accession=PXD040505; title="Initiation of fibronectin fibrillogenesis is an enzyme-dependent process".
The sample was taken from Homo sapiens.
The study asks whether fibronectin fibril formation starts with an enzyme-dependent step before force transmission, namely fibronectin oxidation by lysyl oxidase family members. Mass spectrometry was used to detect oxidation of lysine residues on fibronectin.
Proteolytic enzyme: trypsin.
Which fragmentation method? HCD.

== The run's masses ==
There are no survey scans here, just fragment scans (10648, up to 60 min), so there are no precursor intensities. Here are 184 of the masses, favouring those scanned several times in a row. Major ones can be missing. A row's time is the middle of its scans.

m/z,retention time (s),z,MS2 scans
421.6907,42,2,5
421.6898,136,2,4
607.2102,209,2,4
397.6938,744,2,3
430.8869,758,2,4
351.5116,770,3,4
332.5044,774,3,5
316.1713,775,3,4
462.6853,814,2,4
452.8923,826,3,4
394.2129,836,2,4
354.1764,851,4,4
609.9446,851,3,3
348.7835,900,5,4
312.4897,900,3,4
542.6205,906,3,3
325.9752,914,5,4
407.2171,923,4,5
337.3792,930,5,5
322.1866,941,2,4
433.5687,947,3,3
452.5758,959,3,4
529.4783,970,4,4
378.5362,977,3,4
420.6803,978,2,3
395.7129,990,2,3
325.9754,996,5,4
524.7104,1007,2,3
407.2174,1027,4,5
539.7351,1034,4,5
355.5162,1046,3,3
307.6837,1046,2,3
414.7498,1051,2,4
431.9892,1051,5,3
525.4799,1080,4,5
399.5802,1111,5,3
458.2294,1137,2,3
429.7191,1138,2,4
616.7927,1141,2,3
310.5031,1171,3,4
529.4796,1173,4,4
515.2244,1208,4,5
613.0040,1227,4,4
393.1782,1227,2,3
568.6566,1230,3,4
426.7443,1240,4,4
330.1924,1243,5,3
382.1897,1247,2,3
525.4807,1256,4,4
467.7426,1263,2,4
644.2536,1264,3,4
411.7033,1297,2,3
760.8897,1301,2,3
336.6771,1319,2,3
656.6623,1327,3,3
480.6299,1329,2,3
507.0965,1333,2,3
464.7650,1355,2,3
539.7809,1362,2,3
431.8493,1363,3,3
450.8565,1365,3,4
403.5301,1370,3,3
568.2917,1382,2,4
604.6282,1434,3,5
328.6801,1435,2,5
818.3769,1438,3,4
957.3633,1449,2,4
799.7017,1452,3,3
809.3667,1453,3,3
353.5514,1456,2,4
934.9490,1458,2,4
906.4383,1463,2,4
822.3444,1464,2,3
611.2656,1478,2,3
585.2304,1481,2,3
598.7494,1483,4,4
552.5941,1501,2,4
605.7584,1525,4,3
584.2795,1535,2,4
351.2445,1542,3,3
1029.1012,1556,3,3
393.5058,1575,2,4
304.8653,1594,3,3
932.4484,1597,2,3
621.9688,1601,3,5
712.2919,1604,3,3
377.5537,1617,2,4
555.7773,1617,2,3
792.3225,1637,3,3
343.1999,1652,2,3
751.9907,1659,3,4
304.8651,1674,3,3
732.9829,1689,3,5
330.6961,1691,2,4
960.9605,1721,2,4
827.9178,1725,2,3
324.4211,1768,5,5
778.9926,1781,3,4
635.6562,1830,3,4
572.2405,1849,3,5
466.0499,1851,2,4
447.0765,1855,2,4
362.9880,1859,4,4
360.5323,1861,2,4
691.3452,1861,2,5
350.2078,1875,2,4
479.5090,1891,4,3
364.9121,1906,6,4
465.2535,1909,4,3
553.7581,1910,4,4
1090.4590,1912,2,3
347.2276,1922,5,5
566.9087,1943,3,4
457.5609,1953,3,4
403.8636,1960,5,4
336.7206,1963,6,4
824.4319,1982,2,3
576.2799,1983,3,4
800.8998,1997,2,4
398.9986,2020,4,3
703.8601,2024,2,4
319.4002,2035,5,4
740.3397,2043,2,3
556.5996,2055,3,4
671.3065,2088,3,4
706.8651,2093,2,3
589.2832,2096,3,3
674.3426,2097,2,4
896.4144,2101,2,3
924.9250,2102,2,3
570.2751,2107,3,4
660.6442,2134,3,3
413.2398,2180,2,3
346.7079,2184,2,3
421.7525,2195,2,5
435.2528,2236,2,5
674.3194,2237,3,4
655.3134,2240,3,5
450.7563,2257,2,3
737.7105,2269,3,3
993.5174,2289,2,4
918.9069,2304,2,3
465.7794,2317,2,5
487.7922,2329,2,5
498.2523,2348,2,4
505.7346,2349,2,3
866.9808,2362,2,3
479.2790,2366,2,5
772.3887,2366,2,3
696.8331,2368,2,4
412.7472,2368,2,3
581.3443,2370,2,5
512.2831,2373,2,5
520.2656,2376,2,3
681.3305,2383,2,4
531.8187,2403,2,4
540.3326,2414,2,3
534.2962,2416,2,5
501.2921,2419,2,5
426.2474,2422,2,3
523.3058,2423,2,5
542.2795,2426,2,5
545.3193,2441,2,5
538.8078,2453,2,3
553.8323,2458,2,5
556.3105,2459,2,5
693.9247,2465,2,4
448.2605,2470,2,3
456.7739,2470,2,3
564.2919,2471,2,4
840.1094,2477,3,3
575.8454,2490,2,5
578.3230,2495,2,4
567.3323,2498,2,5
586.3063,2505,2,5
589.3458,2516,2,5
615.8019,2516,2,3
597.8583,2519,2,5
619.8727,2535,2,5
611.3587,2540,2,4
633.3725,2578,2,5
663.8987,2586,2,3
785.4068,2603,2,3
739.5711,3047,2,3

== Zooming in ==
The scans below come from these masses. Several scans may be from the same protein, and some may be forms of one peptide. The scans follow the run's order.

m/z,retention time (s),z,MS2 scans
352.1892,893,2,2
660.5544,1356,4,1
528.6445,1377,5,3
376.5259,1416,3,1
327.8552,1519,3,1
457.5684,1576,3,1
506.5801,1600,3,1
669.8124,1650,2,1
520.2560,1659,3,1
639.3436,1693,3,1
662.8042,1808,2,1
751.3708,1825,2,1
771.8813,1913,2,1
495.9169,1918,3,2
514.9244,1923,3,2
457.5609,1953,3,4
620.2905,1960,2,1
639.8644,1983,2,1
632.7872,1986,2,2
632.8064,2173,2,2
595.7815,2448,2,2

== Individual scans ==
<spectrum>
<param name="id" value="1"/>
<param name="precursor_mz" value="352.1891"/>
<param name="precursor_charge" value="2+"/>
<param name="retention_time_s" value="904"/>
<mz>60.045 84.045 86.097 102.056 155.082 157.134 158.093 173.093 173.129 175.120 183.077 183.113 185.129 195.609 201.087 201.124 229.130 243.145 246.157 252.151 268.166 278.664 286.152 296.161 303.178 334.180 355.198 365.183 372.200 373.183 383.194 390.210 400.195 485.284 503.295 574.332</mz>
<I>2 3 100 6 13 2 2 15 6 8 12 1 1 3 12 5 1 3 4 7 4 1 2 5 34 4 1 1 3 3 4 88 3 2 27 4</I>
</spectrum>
Annotation:
  175.120 y1+ +R
  246.157 y2+ +A
  303.178 y3+ +G
  390.210 y4+ +S
  195.609 y4++
  503.295 y5+ +L
  252.151 y5++
  574.332 y6+ +A
  201.087 b2+ +EA
  158.093 y1-NH3+
  229.130 y2-NH3+
  286.152 y3-NH3+
  372.200 y4-H2O+
  373.183 y4-NH3+
  485.284 y5-H2O+
  243.145 y5-H2O++
  278.664 y6-H2O++
  183.077 b2-H2O+
  296.161 b3-H2O+
  383.194 b4-H2O+
  102.056 a1+
  173.093 a2+
  157.134 internal-AL-CO
  173.129 internal-LS-CO
  183.113 internal-LS-H2O
  185.129 internal-AL
  201.124 internal-LS
  60.045 imm S
  84.045 imm E-H2O
  86.097 imm L/I
Best match: EALSGAR 99%
Protein: Lysyl oxidase homolog 3 (LOXL3, P58215)

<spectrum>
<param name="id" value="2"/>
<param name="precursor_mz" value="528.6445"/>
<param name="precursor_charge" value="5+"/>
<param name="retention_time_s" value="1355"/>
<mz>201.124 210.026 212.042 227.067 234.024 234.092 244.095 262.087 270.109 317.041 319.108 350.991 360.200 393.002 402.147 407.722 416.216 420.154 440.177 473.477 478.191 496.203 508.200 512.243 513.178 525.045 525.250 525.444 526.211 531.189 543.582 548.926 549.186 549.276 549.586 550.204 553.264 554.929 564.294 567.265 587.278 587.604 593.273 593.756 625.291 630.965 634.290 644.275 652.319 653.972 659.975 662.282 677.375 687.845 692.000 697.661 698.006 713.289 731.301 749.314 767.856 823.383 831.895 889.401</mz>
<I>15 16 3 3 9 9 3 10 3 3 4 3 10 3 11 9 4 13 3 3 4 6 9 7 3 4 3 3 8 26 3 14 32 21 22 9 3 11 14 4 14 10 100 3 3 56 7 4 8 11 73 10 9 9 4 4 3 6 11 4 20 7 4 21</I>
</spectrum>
Annotation:
  564.294 y4+
  677.375 y5+ +I
  407.722 y6++ +H
  652.319 y10++
  687.845 y11++ +A
  767.856 y12++ +C(cam)
  512.243 y12+++
  831.895 y13++ +Q
  554.929 y13+++
  889.401 y14++ +D
  593.273 y14+++
  630.965 y15+++ +L
  659.975 y16+++ +S
  262.087 b2+ +C(cam)T
  319.108 b3+ +G
  420.154 b4+ +T
  662.282 b6+ +EL
  749.314 b7+ +S
  823.383 y13-NH3++
  402.147 b4-H2O+
  531.189 b5-H2O+
  644.275 b6-H2O+
  731.301 b7-H2O+
  234.092 a2+
  634.290 a6+
  525.045 precursor-H2O^5
  201.124 internal-LS
  244.095 internal-DQ
  525.250 precursor-H2O^5 13C
Best match: C(cam)TGTELSLDQC(cam)AH(cam)HGTHITC(cam)KR 35%; alternatively C(cam)TGTELSLDQC(cam)AHH(cam)GTHITC(cam)KR 35%
These differ only in where the modification sits.
Protein: Lysyl oxidase homolog 3 (LOXL3, P58215), if the peptide is right

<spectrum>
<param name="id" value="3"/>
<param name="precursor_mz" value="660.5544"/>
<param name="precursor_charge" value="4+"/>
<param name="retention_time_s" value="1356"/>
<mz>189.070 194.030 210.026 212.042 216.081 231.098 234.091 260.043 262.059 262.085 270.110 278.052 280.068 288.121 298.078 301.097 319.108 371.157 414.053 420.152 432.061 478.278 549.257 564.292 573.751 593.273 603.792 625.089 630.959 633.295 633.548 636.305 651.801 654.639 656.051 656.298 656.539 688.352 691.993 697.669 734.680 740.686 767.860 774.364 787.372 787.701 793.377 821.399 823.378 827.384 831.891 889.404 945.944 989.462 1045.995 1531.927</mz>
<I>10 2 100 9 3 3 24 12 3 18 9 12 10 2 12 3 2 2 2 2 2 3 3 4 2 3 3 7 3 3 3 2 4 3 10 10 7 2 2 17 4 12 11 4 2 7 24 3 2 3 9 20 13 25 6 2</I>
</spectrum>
Annotation:
  564.292 y4+
  767.860 y12++
  831.891 y13++ +Q
  889.404 y14++ +D
  593.273 y14+++
  945.944 y15++ +L
  630.959 y15+++
  989.462 y16++ +S
  1045.995 y17++ +L
  697.669 y17+++
  740.686 y18+++ +E
  774.364 y19+++ +T
  793.377 y20+++ +G
  262.085 b2+ +C(cam)T
  319.108 b3+ +G
  420.152 b4+ +T
  823.378 y13-NH3++
  301.097 b3-H2O+
  234.091 a2+
  656.051 precursor-H2O++++
  656.298 precursor-NH3++++
  231.098 internal-TE
  270.110 internal-GTE-H2O
  288.121 internal-GTE
Best match: C(cam)TGTELSLDQC(cam)AHHGTH(cam)ITC(cam)KR 15%; alternatively C(cam)TGTELSLDQC(cam)AHH(cam)GTHITC(cam)KR 10%; alternatively C(cam)TGTELSLDQC(cam)AH(cam)HGTHITC(cam)KR 10%
These differ only in where the modification sits.
Protein: Lysyl oxidase homolog 3 (LOXL3, P58215), if the peptide is right

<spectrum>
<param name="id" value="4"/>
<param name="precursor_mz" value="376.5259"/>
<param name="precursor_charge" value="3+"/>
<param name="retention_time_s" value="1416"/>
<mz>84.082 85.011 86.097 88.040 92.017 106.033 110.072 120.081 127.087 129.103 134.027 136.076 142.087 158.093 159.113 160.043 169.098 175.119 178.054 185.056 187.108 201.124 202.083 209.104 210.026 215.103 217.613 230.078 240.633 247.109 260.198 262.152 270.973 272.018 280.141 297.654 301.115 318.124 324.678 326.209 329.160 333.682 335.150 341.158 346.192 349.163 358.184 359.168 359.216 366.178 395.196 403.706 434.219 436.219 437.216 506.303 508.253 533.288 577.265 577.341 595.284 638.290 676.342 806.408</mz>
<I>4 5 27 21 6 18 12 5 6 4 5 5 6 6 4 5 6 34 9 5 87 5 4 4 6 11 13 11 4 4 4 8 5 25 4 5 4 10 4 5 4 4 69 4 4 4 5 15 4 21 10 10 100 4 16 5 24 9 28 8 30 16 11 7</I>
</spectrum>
Annotation:
  175.119 y1+ +R
  335.150 y2+ +C(cam)
  434.219 y3+ +V
  217.613 y3++
  533.288 y4+ +V
  366.178 b3+ +DLH
  437.216 b4+ +A
  508.253 b5+ +A
  595.284 b6+ +S
  158.093 y1-NH3+
  318.124 y2-NH3+
  676.342 b7-H2O+
  88.040 a1+
  201.124 a2+
  159.113 internal-SV-CO
  169.098 internal-SV-H2O
  187.108 internal-SV
  209.104 internal-HA
  280.141 internal-HAA
  86.097 imm L/I
  110.072 imm H
Best match: DLHAASVVC(cam)R 99%
Protein: Lysyl oxidase homolog 3 (LOXL3, P58215)

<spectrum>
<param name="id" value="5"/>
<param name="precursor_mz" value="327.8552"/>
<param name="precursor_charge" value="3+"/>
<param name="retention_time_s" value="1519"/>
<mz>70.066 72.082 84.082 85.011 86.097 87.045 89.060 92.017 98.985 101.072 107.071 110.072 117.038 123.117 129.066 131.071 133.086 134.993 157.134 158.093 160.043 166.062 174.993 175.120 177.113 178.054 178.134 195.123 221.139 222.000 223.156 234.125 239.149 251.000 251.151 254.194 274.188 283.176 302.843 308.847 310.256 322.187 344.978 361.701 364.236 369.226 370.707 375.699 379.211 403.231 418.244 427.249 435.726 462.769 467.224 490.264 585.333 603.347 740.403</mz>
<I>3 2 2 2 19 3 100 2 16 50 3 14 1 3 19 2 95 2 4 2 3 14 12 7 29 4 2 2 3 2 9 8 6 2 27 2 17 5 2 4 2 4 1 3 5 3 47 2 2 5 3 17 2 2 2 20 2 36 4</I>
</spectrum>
Annotation:
  175.120 y1+ +R
  274.188 y2+ +V
  403.231 y3+ +E
  490.264 y4+ +S
  603.347 y5+ +L
  740.403 y6+ +H
  370.707 y6++
  427.249 y7++ +I
  462.769 y8++ +A
  308.847 y8+++
  129.066 b2+ +GA
  379.211 b4+ +IH
  158.093 y1-NH3+
  585.333 y5-H2O+
  361.701 y6-H2O++
  418.244 y7-H2O++
  101.072 a2+
  223.156 internal-IH-CO
  251.151 internal-IH
  322.187 internal-AIH
  364.236 internal-IHL
  467.224 internal-HLSE
  72.082 imm V
  86.097 imm L/I
  110.072 imm H
Best match: GAIHLSEVR 99%
Protein: Lysyl oxidase homolog 3 (LOXL3, P58215)

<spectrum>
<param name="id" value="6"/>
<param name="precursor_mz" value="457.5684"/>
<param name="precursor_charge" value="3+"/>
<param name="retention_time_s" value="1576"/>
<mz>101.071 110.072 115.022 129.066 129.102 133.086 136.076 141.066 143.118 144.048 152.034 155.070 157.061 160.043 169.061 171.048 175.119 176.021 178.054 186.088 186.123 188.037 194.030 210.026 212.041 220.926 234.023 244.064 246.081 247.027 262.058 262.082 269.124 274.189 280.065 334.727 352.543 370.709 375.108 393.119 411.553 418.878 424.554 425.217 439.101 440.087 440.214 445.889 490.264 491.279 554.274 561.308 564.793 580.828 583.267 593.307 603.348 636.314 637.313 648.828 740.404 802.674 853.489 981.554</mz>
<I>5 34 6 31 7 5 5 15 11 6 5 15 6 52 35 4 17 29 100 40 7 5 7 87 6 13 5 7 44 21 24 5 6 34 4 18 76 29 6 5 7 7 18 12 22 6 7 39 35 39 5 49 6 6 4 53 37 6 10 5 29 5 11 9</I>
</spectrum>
Compared with scan 5, the neutral mass is about 389.14 Da heavier. The peaks in common include scan 5's y1+, y2+, y4+, y5+, y6+ and y6++.
Annotation:
  175.119 y1+ +R
  274.189 y2+ +V
  490.264 y4+ +SE
  603.348 y5+ +L
  740.404 y6+ +H
  370.709 y6++
  853.489 y7+ +I
  981.554 y9+ +GA
  491.279 y9++
  564.793 y10++ +M(ox)
  593.307 y11++ +G
  186.088 b2+ +GQ
  561.308 y11-CH4SO++
  648.828 y12-NH3++
  169.061 b2-NH3+
  101.071 imm Q
  110.072 imm H
Best match: GQGM(ox)GAIHLSEVR 99%
Protein: Lysyl oxidase homolog 3 (LOXL3, P58215)

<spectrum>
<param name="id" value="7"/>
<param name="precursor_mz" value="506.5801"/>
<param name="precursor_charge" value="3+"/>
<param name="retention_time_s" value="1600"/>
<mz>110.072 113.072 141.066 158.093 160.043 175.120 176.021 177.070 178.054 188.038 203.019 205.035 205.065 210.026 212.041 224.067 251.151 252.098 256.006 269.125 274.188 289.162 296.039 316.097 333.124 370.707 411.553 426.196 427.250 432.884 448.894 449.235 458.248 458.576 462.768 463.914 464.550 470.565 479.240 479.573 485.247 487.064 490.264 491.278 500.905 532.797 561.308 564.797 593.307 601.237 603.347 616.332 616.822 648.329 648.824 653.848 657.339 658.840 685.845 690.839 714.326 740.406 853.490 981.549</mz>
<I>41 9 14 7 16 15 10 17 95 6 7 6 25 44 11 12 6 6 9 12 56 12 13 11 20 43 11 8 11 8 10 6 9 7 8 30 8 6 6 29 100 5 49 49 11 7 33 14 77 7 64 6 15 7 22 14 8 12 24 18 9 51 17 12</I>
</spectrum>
Against scan 6, the neutral mass is about 147.04 Da heavier. Shared peaks include scan 6's y5+, y6+, y6++, y7+, y9+, y9++, y10++ and y11++. Shifted by that mass: scan 6's b2+ to 333.124 (b3+ here).
Annotation:
  175.120 y1+ +R
  274.188 y2+ +V
  490.264 y4+ +SE
  603.347 y5+ +L
  740.406 y6+ +H
  370.707 y6++
  853.490 y7+ +I
  427.250 y7++
  462.768 y8++ +A
  981.549 y9+ +G
  491.278 y9++
  564.797 y10++ +M(ox)
  593.307 y11++ +G
  657.339 y12++ +Q
  685.845 y13++ +G
  205.065 b2+ +M(ox)G
  333.124 b3+ +Q
  158.093 y1-NH3+
  532.797 y10-CH4SO++
  561.308 y11-CH4SO++
  648.329 y12-H2O++
  648.824 y12-NH3++
  653.848 y13-CH4SO++
  141.066 b2-CH4SO+
  269.125 b3-CH4SO+
  316.097 b3-NH3+
  601.237 b7-CH4SO+
  714.326 b8-CH4SO+
  177.070 a2+
  485.247 precursor-CH4SO+++
  500.905 precursor-NH3+++
  251.151 internal-IH
  110.072 imm H
Best match: M(ox)GQGM(ox)GAIHLSEVR 99%
Protein: Lysyl oxidase homolog 3 (LOXL3, P58215)

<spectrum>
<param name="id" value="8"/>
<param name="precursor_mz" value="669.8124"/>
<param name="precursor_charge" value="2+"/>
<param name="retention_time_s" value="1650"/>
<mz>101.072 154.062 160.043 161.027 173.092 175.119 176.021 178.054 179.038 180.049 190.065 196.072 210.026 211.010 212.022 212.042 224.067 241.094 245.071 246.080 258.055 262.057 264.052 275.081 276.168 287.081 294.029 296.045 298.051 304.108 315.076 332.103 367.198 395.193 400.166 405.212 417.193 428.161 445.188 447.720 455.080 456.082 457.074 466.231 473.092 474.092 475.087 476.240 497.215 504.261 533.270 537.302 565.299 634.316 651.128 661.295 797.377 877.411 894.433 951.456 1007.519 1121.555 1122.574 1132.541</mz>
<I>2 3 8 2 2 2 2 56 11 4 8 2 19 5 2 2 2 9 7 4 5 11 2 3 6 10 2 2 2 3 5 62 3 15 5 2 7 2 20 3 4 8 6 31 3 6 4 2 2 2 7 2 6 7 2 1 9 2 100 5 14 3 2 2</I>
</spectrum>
Annotation: -
Best match: no reliable match

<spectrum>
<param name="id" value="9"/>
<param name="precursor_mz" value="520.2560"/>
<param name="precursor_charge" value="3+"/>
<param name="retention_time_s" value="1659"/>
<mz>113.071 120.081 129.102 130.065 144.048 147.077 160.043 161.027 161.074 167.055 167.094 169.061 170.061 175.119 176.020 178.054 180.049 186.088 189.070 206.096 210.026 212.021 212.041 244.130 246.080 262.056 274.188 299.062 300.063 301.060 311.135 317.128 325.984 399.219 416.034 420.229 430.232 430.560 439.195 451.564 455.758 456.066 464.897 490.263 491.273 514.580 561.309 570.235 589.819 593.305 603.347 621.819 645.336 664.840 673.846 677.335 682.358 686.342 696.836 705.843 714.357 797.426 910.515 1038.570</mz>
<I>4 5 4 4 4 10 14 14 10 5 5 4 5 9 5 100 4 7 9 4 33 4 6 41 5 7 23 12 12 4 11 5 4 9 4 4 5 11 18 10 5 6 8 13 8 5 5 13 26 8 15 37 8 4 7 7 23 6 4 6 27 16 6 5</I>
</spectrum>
Against scan 7, this peptide measures about 41.03 Da heavier. Shared peaks include scan 7's y1+, y2+, y4+ and y5+.
Annotation:
  175.119 y1+ +R
  274.188 y2+ +V
  490.263 y4+ +SE
  603.347 y5+ +L
  797.426 y6+ +H(cam)
  399.219 y6++
  910.515 y7+ +I
  455.758 y7++
  491.273 y8++ +A
  1038.570 y9+ +G
  593.305 y10++ +M(ox)
  621.819 y11++ +G
  714.357 y13++ +GQ
  189.070 b2+ +MG
  317.128 b3+ +Q
  561.309 y10-CH4SO++
  589.819 y11-CH4SO++
  677.335 y12-NH3++
  682.358 y13-CH4SO++
  705.843 y13-NH3++
  161.074 a2+
  514.580 precursor-NH3+++
Best match: MGQGM(ox)GAIH(cam)LSEVR 90%
Protein: Lysyl oxidase homolog 3 (LOXL3, P58215)

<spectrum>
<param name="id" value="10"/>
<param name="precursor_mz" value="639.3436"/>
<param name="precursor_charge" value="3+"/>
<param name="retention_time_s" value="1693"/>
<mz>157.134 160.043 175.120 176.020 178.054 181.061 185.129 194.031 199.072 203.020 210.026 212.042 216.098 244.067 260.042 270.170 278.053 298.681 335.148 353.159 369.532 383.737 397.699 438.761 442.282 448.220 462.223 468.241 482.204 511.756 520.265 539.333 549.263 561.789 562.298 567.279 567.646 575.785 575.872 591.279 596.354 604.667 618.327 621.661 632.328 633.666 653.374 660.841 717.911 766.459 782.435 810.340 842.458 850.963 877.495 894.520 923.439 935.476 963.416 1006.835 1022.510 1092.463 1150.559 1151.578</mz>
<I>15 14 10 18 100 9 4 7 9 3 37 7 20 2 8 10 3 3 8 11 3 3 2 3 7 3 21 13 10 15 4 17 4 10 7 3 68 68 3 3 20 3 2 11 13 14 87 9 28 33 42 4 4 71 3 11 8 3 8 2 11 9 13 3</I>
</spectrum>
Annotation:
  175.120 y1+ +R
  442.282 y4+ +GPL
  539.333 y5+ +P
  270.170 y5++
  596.354 y6+ +G
  298.681 y6++
  653.374 y7+ +G
  766.459 y8+ +I
  383.737 y8++
  894.520 y9+ +Q
  717.911 y14++
  782.435 y15++ +E
  850.963 y16++ +H
  567.646 y16+++
  216.098 b2+ +SQ
  353.159 b3+ +H
  482.204 b4+ +E
  397.699 b7++ +GRV
  923.439 b8+ +E
  462.223 b8++
  1022.510 b9+ +V
  511.756 b9++
  1150.559 b10+ +Q
  575.785 b10++
  632.328 b11++ +I
  660.841 b12++ +G
  877.495 y9-NH3+
  842.458 y16-NH3++
  199.072 b2-NH3+
  335.148 b3-H2O+
  567.279 b10-NH3++
  633.666 precursor-NH3+++
Best match: SQHEGRVEVQIGGPGPLR 99%
Protein: Lysyl oxidase homolog 3 (LOXL3, P58215)

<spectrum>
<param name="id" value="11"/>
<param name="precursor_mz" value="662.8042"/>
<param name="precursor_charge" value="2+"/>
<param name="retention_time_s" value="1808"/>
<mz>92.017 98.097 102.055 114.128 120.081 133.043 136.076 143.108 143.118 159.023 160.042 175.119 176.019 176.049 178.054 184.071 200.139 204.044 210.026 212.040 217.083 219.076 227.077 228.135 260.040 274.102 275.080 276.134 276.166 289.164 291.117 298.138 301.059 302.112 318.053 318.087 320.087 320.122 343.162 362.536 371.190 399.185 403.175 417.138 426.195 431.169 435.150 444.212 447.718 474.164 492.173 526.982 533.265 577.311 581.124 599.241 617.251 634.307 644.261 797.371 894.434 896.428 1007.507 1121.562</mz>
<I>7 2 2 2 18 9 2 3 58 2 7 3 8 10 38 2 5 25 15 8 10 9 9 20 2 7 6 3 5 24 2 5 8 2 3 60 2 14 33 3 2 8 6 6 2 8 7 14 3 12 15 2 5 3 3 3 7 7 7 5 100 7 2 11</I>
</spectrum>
Annotation:
  175.119 y1+ +R
  276.166 y2+ +T
  533.265 y5+ +GAE
  634.307 y6+ +T
  797.371 y7+ +Y
  894.434 y8+ +P
  447.718 y8++
  1007.507 y9+ +L
  1121.562 y10+ +N
  204.044 b1+ +(carb)-C(cam)
  318.087 b2+ +N
  431.169 b3+ +L
  301.059 b2-NH3+
  176.049 a1+
  403.175 a3+
  102.055 imm E
  133.043 imm C(cam)
  136.076 imm Y
Best match: (carb)-C(cam)NLPYTGAETR 90%
Protein: Lysyl oxidase homolog 3 (LOXL3, P58215)

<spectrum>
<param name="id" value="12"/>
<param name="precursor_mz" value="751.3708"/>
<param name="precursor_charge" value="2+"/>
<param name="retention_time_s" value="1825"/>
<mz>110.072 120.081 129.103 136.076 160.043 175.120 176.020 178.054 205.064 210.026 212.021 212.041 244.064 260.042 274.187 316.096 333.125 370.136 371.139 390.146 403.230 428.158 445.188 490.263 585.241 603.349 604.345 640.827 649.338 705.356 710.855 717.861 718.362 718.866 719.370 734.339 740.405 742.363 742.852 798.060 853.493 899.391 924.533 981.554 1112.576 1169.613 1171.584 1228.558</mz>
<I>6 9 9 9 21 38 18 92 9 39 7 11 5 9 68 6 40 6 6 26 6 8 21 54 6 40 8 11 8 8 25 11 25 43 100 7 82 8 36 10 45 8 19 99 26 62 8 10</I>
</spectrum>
Compared with scan 7, the neutral mass is about 15.99 Da lighter. Recurring here: scan 7's b3+, y1+, y2+, y4+, y5+, y6+, y7+ and y9+. Moved by the same mass, divided by the ion's charge: that scan's y12++ to 649.338.
Annotation:
  175.120 y1+ +R
  274.187 y2+ +V
  403.230 y3+ +E
  490.263 y4+ +S
  603.349 y5+ +L
  740.405 y6+ +H
  853.493 y7+ +I
  924.533 y8+ +A
  981.554 y9+ +G
  1112.576 y10+ +M
  1169.613 y11+ +G
  649.338 y12++ +Q
  205.064 b2+ +M(ox)G
  333.125 b3+ +Q
  390.146 b4+ +G
  899.391 b9+
  1228.558 b12+ +LSE
  640.827 y12-NH3++
  316.096 b3-NH3+
  719.370 precursor-CH4SO++
  742.363 precursor-H2O++
  742.852 precursor-NH3++
  110.072 imm H
Best match: M(ox)GQGMGAIHLSEVR 99%
Protein: Lysyl oxidase homolog 3 (LOXL3, P58215)

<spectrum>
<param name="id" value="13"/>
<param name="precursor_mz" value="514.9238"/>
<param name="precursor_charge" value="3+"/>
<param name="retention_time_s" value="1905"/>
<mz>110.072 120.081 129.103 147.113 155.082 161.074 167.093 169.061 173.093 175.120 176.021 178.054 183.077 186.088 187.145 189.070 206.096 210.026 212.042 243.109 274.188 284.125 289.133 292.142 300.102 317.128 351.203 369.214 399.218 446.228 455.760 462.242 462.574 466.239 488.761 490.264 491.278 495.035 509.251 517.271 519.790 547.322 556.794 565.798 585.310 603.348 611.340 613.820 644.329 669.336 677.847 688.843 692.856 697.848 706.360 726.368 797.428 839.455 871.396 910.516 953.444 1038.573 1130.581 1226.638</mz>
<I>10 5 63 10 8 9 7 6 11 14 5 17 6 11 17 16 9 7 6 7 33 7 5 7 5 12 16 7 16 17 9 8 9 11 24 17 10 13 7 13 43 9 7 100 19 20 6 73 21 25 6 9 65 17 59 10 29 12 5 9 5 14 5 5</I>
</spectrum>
Against scan 9, the neutral mass is about 16.00 Da lighter. Recurring here: scan 9's y4+, y5+, y6+, y6++, y7+, y7++, y8++ and y9+. Shifted by that mass, divided by the ion's charge: scan 9's y10++ to 585.310, y11++ to 613.820, y13++ to 706.360.
Annotation:
  175.120 y1+ +R
  274.188 y2+ +V
  490.264 y4+ +SE
  603.348 y5+ +L
  797.428 y6+ +H(cam)
  399.218 y6++
  910.516 y7+ +I
  455.760 y7++
  491.278 y8++ +A
  1038.573 y9+ +G
  519.790 y9++
  585.310 y10++ +M
  1226.638 y11+ +G
  613.820 y11++
  677.847 y12++ +Q
  706.360 y13++ +G
  189.070 b2+ +MG
  317.128 b3+ +Q
  669.336 y12-NH3++
  697.848 y13-NH3++
  300.102 b3-NH3+
  161.074 a2+
  289.133 a3+
  509.251 precursor-NH3+++
  186.088 internal-GQ
  243.109 internal-GQG
  110.072 imm H
Best match: MGQGMGAIH(cam)LSEVR 90%
Protein: Lysyl oxidase homolog 3 (LOXL3, P58215)

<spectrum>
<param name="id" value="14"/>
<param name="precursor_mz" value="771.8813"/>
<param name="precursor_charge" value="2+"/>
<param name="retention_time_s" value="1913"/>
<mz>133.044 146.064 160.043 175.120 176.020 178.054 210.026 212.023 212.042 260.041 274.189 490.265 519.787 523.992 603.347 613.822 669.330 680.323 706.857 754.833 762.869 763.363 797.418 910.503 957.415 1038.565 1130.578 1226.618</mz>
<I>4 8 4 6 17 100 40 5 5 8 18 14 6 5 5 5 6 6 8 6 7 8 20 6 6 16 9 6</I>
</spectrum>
Same neutral mass as scan 13, in a different charge state and at about the same time. Shared peaks include scan 13's y4+, y5+, y6+, y7+, y9+, y9++, y11+ and y11++.
Annotation:
  175.120 y1+ +R
  274.189 y2+ +V
  490.265 y4+ +SE
  603.347 y5+ +L
  797.418 y6+ +H(cam)
  910.503 y7+ +I
  1038.565 y9+ +GA
  519.787 y9++
  1226.618 y11+ +GM
  613.822 y11++
  669.330 y12-NH3++
  762.869 precursor-H2O++
  763.363 precursor-NH3++
Best match: MGQGMGAIH(cam)LSEVR 90%
Protein: Lysyl oxidase homolog 3 (LOXL3, P58215)

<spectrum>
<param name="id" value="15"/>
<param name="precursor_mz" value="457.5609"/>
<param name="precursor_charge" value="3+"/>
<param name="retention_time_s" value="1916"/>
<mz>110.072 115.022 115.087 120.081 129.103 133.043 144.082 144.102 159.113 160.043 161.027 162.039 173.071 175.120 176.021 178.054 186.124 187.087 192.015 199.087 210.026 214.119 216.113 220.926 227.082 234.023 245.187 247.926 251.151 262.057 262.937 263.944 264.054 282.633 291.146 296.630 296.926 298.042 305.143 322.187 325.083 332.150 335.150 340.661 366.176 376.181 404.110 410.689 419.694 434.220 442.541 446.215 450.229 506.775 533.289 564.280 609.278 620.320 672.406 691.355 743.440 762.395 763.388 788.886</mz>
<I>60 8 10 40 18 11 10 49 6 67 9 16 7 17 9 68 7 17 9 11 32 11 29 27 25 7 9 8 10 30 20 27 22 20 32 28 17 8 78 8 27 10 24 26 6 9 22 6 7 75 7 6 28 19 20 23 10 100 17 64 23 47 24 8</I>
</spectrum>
Relative to scan 4, this peptide measures about 243.11 Da heavier. The peaks in common include scan 4's y1+, y2+, y3+ and y4+. Shifted by that mass: that scan's b3+ to 609.278 (b4+ here).
Annotation:
  175.120 y1+ +R
  335.150 y2+ +C(cam)
  434.220 y3+ +V
  533.289 y4+ +V
  620.320 y5+ +S
  691.355 y6+ +A
  762.395 y7+ +A
  450.229 y8++ +H
  506.775 y9++ +L
  564.280 y10++ +D
  609.278 b4+
  305.143 b4++
  340.661 b5++ +A
  376.181 b6++ +A
  419.694 b7++ +S
  410.689 b7-H2O++
  216.113 a1+
  251.151 internal-LH
  322.187 internal-LHA
  366.176 internal-DLH
  110.072 imm H
  133.043 imm C(cam)
Best match: (cam)-WDLHAASVVC(cam)R 75%; alternatively WD(cam)LHAASVVC(cam)R 5%
These differ only in where the modification sits.
Protein: Lysyl oxidase homolog 3 (LOXL3, P58215), if the peptide is right

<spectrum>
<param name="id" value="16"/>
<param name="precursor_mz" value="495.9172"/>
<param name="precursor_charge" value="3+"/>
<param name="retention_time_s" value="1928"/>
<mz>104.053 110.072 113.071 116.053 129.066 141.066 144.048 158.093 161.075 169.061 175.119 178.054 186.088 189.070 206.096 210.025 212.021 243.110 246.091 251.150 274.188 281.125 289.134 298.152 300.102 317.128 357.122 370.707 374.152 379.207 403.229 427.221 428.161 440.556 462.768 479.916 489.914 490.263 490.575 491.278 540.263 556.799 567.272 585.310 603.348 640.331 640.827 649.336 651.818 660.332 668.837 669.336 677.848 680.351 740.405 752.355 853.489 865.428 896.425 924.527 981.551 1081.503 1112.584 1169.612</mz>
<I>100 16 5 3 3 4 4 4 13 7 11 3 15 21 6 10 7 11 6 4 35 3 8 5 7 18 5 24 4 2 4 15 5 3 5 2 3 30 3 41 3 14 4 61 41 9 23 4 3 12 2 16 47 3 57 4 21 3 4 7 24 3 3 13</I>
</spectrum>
Compared with scan 14, the neutral mass is about 57.02 Da lighter. Shared peaks include that scan's y1+, y2+, y4+ and y5+. Shifted by that mass, divided by the ion's charge: scan 14's y6+ to 740.405, y7+ to 853.489, y9+ to 981.551, y9++ to 491.278, y11+ to 1169.612.
Annotation:
  175.119 y1+ +R
  274.188 y2+ +V
  403.229 y3+ +E
  490.263 y4+ +S
  603.348 y5+ +L
  740.405 y6+ +H
  370.707 y6++
  853.489 y7+ +I
  924.527 y8+ +A
  462.768 y8++
  981.551 y9+ +G
  491.278 y9++
  1112.584 y10+ +M
  556.799 y10++
  1169.612 y11+ +G
  585.310 y11++
  649.336 y12++ +Q
  677.848 y13++ +G
  189.070 b2+ +MG
  317.128 b3+ +Q
  374.152 b4+ +G
  158.093 y1-NH3+
  640.331 y12-H2O++
  640.827 y12-NH3++
  669.336 y13-NH3++
  300.102 b3-NH3+
  357.122 b4-NH3+
  161.075 a2+
  289.134 a3+
  489.914 precursor-H2O+++
  129.066 internal-GA
  186.088 internal-GQ
  243.110 internal-GQG
  246.091 internal-GMG
  251.150 internal-IH
  379.207 internal-GAIH
  104.053 imm M
  110.072 imm H
Best match: MGQGMGAIHLSEVR 99%
Protein: Lysyl oxidase homolog 3 (LOXL3, P58215)

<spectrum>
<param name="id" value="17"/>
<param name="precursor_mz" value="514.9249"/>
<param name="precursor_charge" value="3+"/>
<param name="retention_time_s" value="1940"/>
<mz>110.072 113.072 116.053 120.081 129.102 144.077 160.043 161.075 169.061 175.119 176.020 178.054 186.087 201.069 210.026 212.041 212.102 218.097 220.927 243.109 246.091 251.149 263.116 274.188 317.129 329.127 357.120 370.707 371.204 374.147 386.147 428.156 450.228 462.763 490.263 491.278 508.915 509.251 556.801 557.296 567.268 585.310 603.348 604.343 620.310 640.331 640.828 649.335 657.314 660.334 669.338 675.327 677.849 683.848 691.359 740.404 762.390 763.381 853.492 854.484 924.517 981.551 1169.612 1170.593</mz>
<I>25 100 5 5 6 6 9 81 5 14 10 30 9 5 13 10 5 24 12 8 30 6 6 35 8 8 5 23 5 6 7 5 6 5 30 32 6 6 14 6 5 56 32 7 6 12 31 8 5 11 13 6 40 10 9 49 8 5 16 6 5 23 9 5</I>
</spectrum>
The same precursor as scan 13. A modification may sit on another residue here, which would move the fragments between the two sites. The peaks in common include that scan's y1+, y2+, y4+ and y5+.
Annotation:
  175.119 y1+ +R
  274.188 y2+ +V
  490.263 y4+ +SE
  603.348 y5+ +L
  740.404 y6+ +H
  370.707 y6++
  853.492 y7+ +I
  462.763 y8++ +A
  981.551 y9+ +G
  491.278 y9++
  556.801 y10++ +M
  1169.612 y11+ +G
  585.310 y11++
  649.335 y12++ +Q
  677.849 y13++ +G
  246.091 b2+ +(cam)-MG
  374.147 b3+ +Q
  640.331 y12-H2O++
  640.828 y12-NH3++
  669.338 y13-NH3++
  357.120 b3-NH3+
  161.075 a1+
  218.097 a2+
  508.915 precursor-H2O+++
  509.251 precursor-NH3+++
  186.087 internal-GQ
  243.109 internal-GQG
  251.149 internal-IH
  317.129 internal-QGM
  110.072 imm H
Best match: (cam)-MGQGMGAIHLSEVR 80%; alternatively M(cam)GQGMGAIHLSEVR 10%
These differ only in where the modification sits.
Protein: Lysyl oxidase homolog 3 (LOXL3, P58215)

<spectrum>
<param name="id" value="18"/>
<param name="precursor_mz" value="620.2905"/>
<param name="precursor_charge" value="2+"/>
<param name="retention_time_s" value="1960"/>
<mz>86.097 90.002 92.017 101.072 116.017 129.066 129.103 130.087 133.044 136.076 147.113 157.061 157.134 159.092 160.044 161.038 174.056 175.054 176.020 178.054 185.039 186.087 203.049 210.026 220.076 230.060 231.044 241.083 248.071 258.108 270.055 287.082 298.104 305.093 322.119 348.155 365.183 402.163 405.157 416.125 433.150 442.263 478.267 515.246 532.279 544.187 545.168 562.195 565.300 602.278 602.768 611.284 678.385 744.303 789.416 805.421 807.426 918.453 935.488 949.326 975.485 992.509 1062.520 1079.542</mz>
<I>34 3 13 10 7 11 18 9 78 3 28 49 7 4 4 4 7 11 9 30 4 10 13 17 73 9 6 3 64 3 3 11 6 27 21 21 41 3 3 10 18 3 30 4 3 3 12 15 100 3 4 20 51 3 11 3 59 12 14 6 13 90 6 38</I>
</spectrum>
Annotation:
  147.113 y1+ +K
  365.183 y2+ +W(diox)
  478.267 y3+ +L
  565.300 y4+ +S
  678.385 y5+ +L
  807.426 y6+ +E
  935.488 y7+ +Q
  992.509 y8+ +G
  1079.542 y9+ +S
  248.071 b2+ +C(cam)S
  305.093 b3+ +G
  433.150 b4+ +Q
  562.195 b5+ +E
  129.103 y1-H2O+
  130.087 y1-NH3+
  348.155 y2-NH3+
  789.416 y6-H2O+
  918.453 y7-NH3+
  975.485 y8-NH3+
  1062.520 y9-NH3+
  230.060 b2-H2O+
  287.082 b3-H2O+
  416.125 b4-NH3+
  544.187 b5-H2O+
  545.168 b5-NH3+
  744.303 b7-H2O+
  133.044 a1+
  220.076 a2+
  405.157 a4+
  611.284 precursor-H2O++
  186.087 internal-GQ
  258.108 internal-QE
  402.163 internal-SGQE
  532.279 internal-LSLW(diox)
  86.097 imm L/I
  101.072 imm Q
  159.092 imm W
Best match: C(cam)SGQELSLW(diox)K 90%
Protein: Lysyl oxidase homolog 3 (LOXL3, P58215)

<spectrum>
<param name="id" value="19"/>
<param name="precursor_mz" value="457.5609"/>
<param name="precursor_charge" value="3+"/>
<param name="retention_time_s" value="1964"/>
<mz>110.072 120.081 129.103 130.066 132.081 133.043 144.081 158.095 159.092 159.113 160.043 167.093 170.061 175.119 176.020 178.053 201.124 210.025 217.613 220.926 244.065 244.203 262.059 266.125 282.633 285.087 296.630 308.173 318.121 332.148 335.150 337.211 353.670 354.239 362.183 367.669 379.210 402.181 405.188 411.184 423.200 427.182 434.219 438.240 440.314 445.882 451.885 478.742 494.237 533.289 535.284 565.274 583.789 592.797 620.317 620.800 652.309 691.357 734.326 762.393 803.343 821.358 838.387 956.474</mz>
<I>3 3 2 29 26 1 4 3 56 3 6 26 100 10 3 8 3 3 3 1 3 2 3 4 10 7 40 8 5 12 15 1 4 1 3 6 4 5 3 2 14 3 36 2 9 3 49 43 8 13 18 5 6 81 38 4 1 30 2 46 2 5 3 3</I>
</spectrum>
Compared with scan 4, the neutral mass is about 243.11 Da heavier. The peaks in common include that scan's y1+, y2+, y3+, y3++ and y4+. Shifted by that mass: scan 4's b6+ to 838.387 (b7+ here).
Annotation:
  175.119 y1+ +R
  335.150 y2+ +C(cam)
  434.219 y3+ +V
  217.613 y3++
  533.289 y4+ +V
  620.317 y5+ +S
  691.357 y6+ +A
  762.393 y7+ +A
  956.474 y8+ +H(cam)
  478.742 y8++
  535.284 y9++ +L
  592.797 y10++ +D
  838.387 b7+
  158.095 y1-NH3+
  318.121 y2-NH3+
  583.789 y10-H2O++
  451.885 precursor-NH3+++
  266.125 internal-H(cam)A
  308.173 internal-LH(cam)
  379.210 internal-LH(cam)A
  423.200 internal-DLH(cam)
  494.237 internal-DLH(cam)A
  110.072 imm H
  133.043 imm C(cam)
  159.092 imm W
Best match: WDLH(cam)AASVVC(cam)R 90%
Protein: Lysyl oxidase homolog 3 (LOXL3, P58215)

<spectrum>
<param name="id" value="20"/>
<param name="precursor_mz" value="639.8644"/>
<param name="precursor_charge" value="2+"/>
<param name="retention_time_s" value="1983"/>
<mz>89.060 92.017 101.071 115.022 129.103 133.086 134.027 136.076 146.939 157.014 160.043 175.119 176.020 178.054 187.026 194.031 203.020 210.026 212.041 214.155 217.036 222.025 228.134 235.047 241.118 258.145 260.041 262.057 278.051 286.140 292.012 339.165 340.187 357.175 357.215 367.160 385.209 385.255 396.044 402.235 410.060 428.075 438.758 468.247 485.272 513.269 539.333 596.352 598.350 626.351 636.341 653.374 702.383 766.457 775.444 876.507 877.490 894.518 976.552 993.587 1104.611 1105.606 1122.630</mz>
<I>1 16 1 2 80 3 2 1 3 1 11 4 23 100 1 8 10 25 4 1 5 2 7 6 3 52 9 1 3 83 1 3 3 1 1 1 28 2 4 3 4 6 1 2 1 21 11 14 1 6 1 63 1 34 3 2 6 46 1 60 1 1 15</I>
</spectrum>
Against scan 10, this peptide measures about 637.29 Da lighter. Recurring here: that scan's y1+, y5+, y6+, y7+, y8+ and y9+. Shifted by that mass: that scan's b8+ to 286.140 (b2+ here), b9+ to 385.209 (b3+ here), b10+ to 513.269 (b4+ here).
Annotation:
  175.119 y1+ +R
  385.255 y3+ +PL
  539.333 y5+ +PG
  596.352 y6+ +G
  653.374 y7+ +G
  766.457 y8+ +I
  894.518 y9+ +Q
  993.587 y10+ +V
  1122.630 y11+ +E
  286.140 b2+ +(cam)-VE
  385.209 b3+ +V
  513.269 b4+ +Q
  626.351 b5+ +I
  1104.611 b11+
  636.341 y7-NH3+
  877.490 y9-NH3+
  976.552 y10-NH3+
  1105.606 y11-NH3+
  129.103 a1+
  258.145 a2+
  357.215 a3+
  485.272 a4+
  228.134 internal-VQ
  339.165 internal-EVQ-H2O
  357.175 internal-EVQ
  101.071 imm Q
Best match: (cam)-VEVQIGGPGPLR 80%
Protein: Lysyl oxidase homolog 3 (LOXL3, P58215), if the peptide is right

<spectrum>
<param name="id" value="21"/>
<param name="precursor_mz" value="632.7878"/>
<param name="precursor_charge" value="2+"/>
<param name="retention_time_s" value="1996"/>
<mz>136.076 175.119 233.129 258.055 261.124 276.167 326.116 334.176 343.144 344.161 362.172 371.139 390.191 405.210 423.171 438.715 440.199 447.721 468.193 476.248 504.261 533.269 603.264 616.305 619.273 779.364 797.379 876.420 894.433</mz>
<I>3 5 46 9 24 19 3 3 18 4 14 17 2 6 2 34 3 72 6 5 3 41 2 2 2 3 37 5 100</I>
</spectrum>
Compared with scan 11, the neutral mass is about 60.03 Da lighter. The peaks in common include that scan's y1+, y2+, y5+, y7+, y8+ and y8++. Shifted by that mass: that scan's b2+ to 258.055, b3+ to 371.139.
Annotation:
  175.119 y1+ +R
  276.167 y2+ +T
  405.210 y3+ +E
  476.248 y4+ +A
  533.269 y5+ +G
  797.379 y7+ +YT
  894.433 y8+ +P
  447.721 y8++
  504.261 y9++ +L
  258.055 b2+ +C(cam)N(-nh3)
  371.139 b3+ +L
  468.193 b4+ +P
  616.305 y6-H2O+
  779.364 y7-H2O+
  390.191 y7-H2O++
  876.420 y8-H2O+
  438.715 y8-H2O++
  343.144 a3+
  440.199 a4+
  233.129 internal-PY-CO
  261.124 internal-PY
  344.161 internal-PYT-H2O
  362.172 internal-PYT
  619.273 internal-PYTGAE
  136.076 imm Y
Best match: C(cam)N(-nh3)LPYTGAETR 90%
Protein: Lysyl oxidase homolog 3 (LOXL3, P58215)

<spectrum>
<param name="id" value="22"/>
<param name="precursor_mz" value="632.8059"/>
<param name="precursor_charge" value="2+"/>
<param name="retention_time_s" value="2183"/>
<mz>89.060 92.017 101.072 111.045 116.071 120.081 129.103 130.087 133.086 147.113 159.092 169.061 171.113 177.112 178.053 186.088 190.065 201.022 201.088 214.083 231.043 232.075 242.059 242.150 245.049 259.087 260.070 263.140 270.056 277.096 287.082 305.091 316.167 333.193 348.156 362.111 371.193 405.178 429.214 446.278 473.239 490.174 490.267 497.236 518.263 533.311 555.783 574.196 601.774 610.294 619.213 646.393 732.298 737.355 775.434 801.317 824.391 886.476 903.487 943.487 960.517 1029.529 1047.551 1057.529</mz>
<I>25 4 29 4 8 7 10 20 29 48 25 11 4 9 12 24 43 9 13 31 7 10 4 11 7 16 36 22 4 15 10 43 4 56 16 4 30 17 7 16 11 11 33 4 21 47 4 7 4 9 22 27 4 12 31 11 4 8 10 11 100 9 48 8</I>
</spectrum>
Annotation:
  147.113 y1+ +K
  333.193 y2+ +W
  446.278 y3+ +L
  533.311 y4+ +S
  646.393 y5+ +L
  775.434 y6+ +E
  903.487 y7+ +Q
  960.517 y8+ +G
  1047.551 y9+ +S
  305.091 b2+ +(cam)-C(cam)S
  362.111 b3+ +G
  490.174 b4+ +Q
  619.213 b5+ +E
  732.298 b6+ +L
  129.103 y1-H2O+
  130.087 y1-NH3+
  316.167 y2-NH3+
  886.476 y7-NH3+
  943.487 y8-NH3+
  1029.529 y9-H2O+
  287.082 b2-H2O+
  801.317 b7-H2O+
  190.065 a1+
  277.096 a2+
  186.088 internal-GQ
  371.193 internal-QEL
  101.072 imm Q
  159.092 imm W
Best match: (cam)-C(cam)SGQELSLWK 90%
Protein: Lysyl oxidase homolog 3 (LOXL3, P58215)

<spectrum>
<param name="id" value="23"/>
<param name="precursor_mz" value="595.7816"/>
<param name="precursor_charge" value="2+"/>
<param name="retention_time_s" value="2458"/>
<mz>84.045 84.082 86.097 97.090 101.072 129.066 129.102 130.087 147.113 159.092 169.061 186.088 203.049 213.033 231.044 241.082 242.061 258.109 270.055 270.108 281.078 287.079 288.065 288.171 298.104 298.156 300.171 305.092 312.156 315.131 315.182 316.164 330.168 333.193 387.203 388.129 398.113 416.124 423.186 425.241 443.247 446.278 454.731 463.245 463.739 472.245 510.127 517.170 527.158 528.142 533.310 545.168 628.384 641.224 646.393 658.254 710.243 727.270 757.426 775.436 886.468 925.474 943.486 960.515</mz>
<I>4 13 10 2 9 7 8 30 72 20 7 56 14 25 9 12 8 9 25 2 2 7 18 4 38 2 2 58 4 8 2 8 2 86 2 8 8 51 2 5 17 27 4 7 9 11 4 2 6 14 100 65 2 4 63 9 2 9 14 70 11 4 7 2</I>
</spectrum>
Relative to scan 22, the neutral mass is about 74.05 Da lighter. Shared peaks include scan 22's y1+, y2+, y3+, y4+, y5+, y6+ and y8+. Moved by the same mass: scan 22's b2+ to 231.044, b3+ to 288.065, b4+ to 416.124, b5+ to 545.168, b6+ to 658.254.
Annotation:
  147.113 y1+ +K
  333.193 y2+ +W
  446.278 y3+ +L
  533.310 y4+ +S
  646.393 y5+ +L
  775.436 y6+ +E
  960.515 y8+ +GQ
  231.044 b2+ +C(pyrocam)S
  288.065 b3+ +G
  416.124 b4+ +Q
  545.168 b5+ +E
  658.254 b6+ +L
  129.102 y1-H2O+
  130.087 y1-NH3+
  315.182 y2-H2O+
  316.164 y2-NH3+
  628.384 y5-H2O+
  757.426 y6-H2O+
  886.468 y7-NH3+
  443.247 y7-H2O++
  943.486 y8-NH3+
  472.245 y8-NH3++
  213.033 b2-H2O+
  270.055 b3-H2O+
  398.113 b4-H2O+
  527.158 b5-H2O+
  528.142 b5-NH3+
  641.224 b6-NH3+
  727.270 b7-H2O+
  203.049 a2+
  388.129 a4+
  517.170 a5+
  186.088 internal-GQ
  258.109 internal-QE
  300.171 internal-LW
  312.156 internal-ELS-H2O
  315.131 internal-GQE
  330.168 internal-ELS
  387.203 internal-SLW
  84.045 imm E-H2O
  84.082 imm K-NH3
  86.097 imm L/I
  101.072 imm Q
  159.092 imm W
Best match: C(pyrocam)SGQELSLWK 75%
Protein: Lysyl oxidase homolog 3 (LOXL3, P58215), if the peptide is right

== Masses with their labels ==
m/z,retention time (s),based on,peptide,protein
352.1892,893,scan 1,EALSGAR,LOXL3
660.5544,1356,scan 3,C(cam)TGTELSLDQC(cam)AHHGTH(cam)ITC(cam)KR (only a guess),"LOXL3, if the peptide is right"
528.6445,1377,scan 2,C(cam)TGTELSLDQC(cam)AH(cam)HGTHITC(cam)KR (only a guess),"LOXL3, if the peptide is right"
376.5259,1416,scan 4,DLHAASVVC(cam)R,LOXL3
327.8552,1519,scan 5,GAIHLSEVR,LOXL3
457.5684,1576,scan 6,GQGM(ox)GAIHLSEVR,LOXL3
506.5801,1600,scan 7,M(ox)GQGM(ox)GAIHLSEVR,LOXL3
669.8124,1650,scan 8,no label,-
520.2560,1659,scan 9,MGQGM(ox)GAIH(cam)LSEVR,LOXL3
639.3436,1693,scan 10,SQHEGRVEVQIGGPGPLR,LOXL3
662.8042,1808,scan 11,(carb)-C(cam)NLPYTGAETR,LOXL3
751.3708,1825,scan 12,M(ox)GQGMGAIHLSEVR,LOXL3
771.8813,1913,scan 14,MGQGMGAIH(cam)LSEVR,LOXL3
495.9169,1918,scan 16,MGQGMGAIHLSEVR,LOXL3
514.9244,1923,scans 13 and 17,MGQGMGAIH(cam)LSEVR,LOXL3
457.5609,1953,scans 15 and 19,WDLH(cam)AASVVC(cam)R,LOXL3
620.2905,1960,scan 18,C(cam)SGQELSLW(diox)K,LOXL3
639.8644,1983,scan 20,(cam)-VEVQIGGPGPLR (uncertain),"LOXL3, if the peptide is right"
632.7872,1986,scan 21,C(cam)N(-nh3)LPYTGAETR,LOXL3
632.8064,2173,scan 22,(cam)-C(cam)SGQELSLWK,LOXL3
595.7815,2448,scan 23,C(pyrocam)SGQELSLWK (uncertain),"LOXL3, if the peptide is right"

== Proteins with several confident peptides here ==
- Scans 1, 4, 5, 6, 7, 9, 10, 11, 12, 13, 14, 16, 17, 18, 19, 21 and 22: 9 peptides of Lysyl oxidase homolog 3 (LOXL3, P58215). These scans cover residues 336-346, 355-385, 406-416 and 424-441 of its 753 residues. Scans 2, 3, 15, 20 and 23 may belong here too.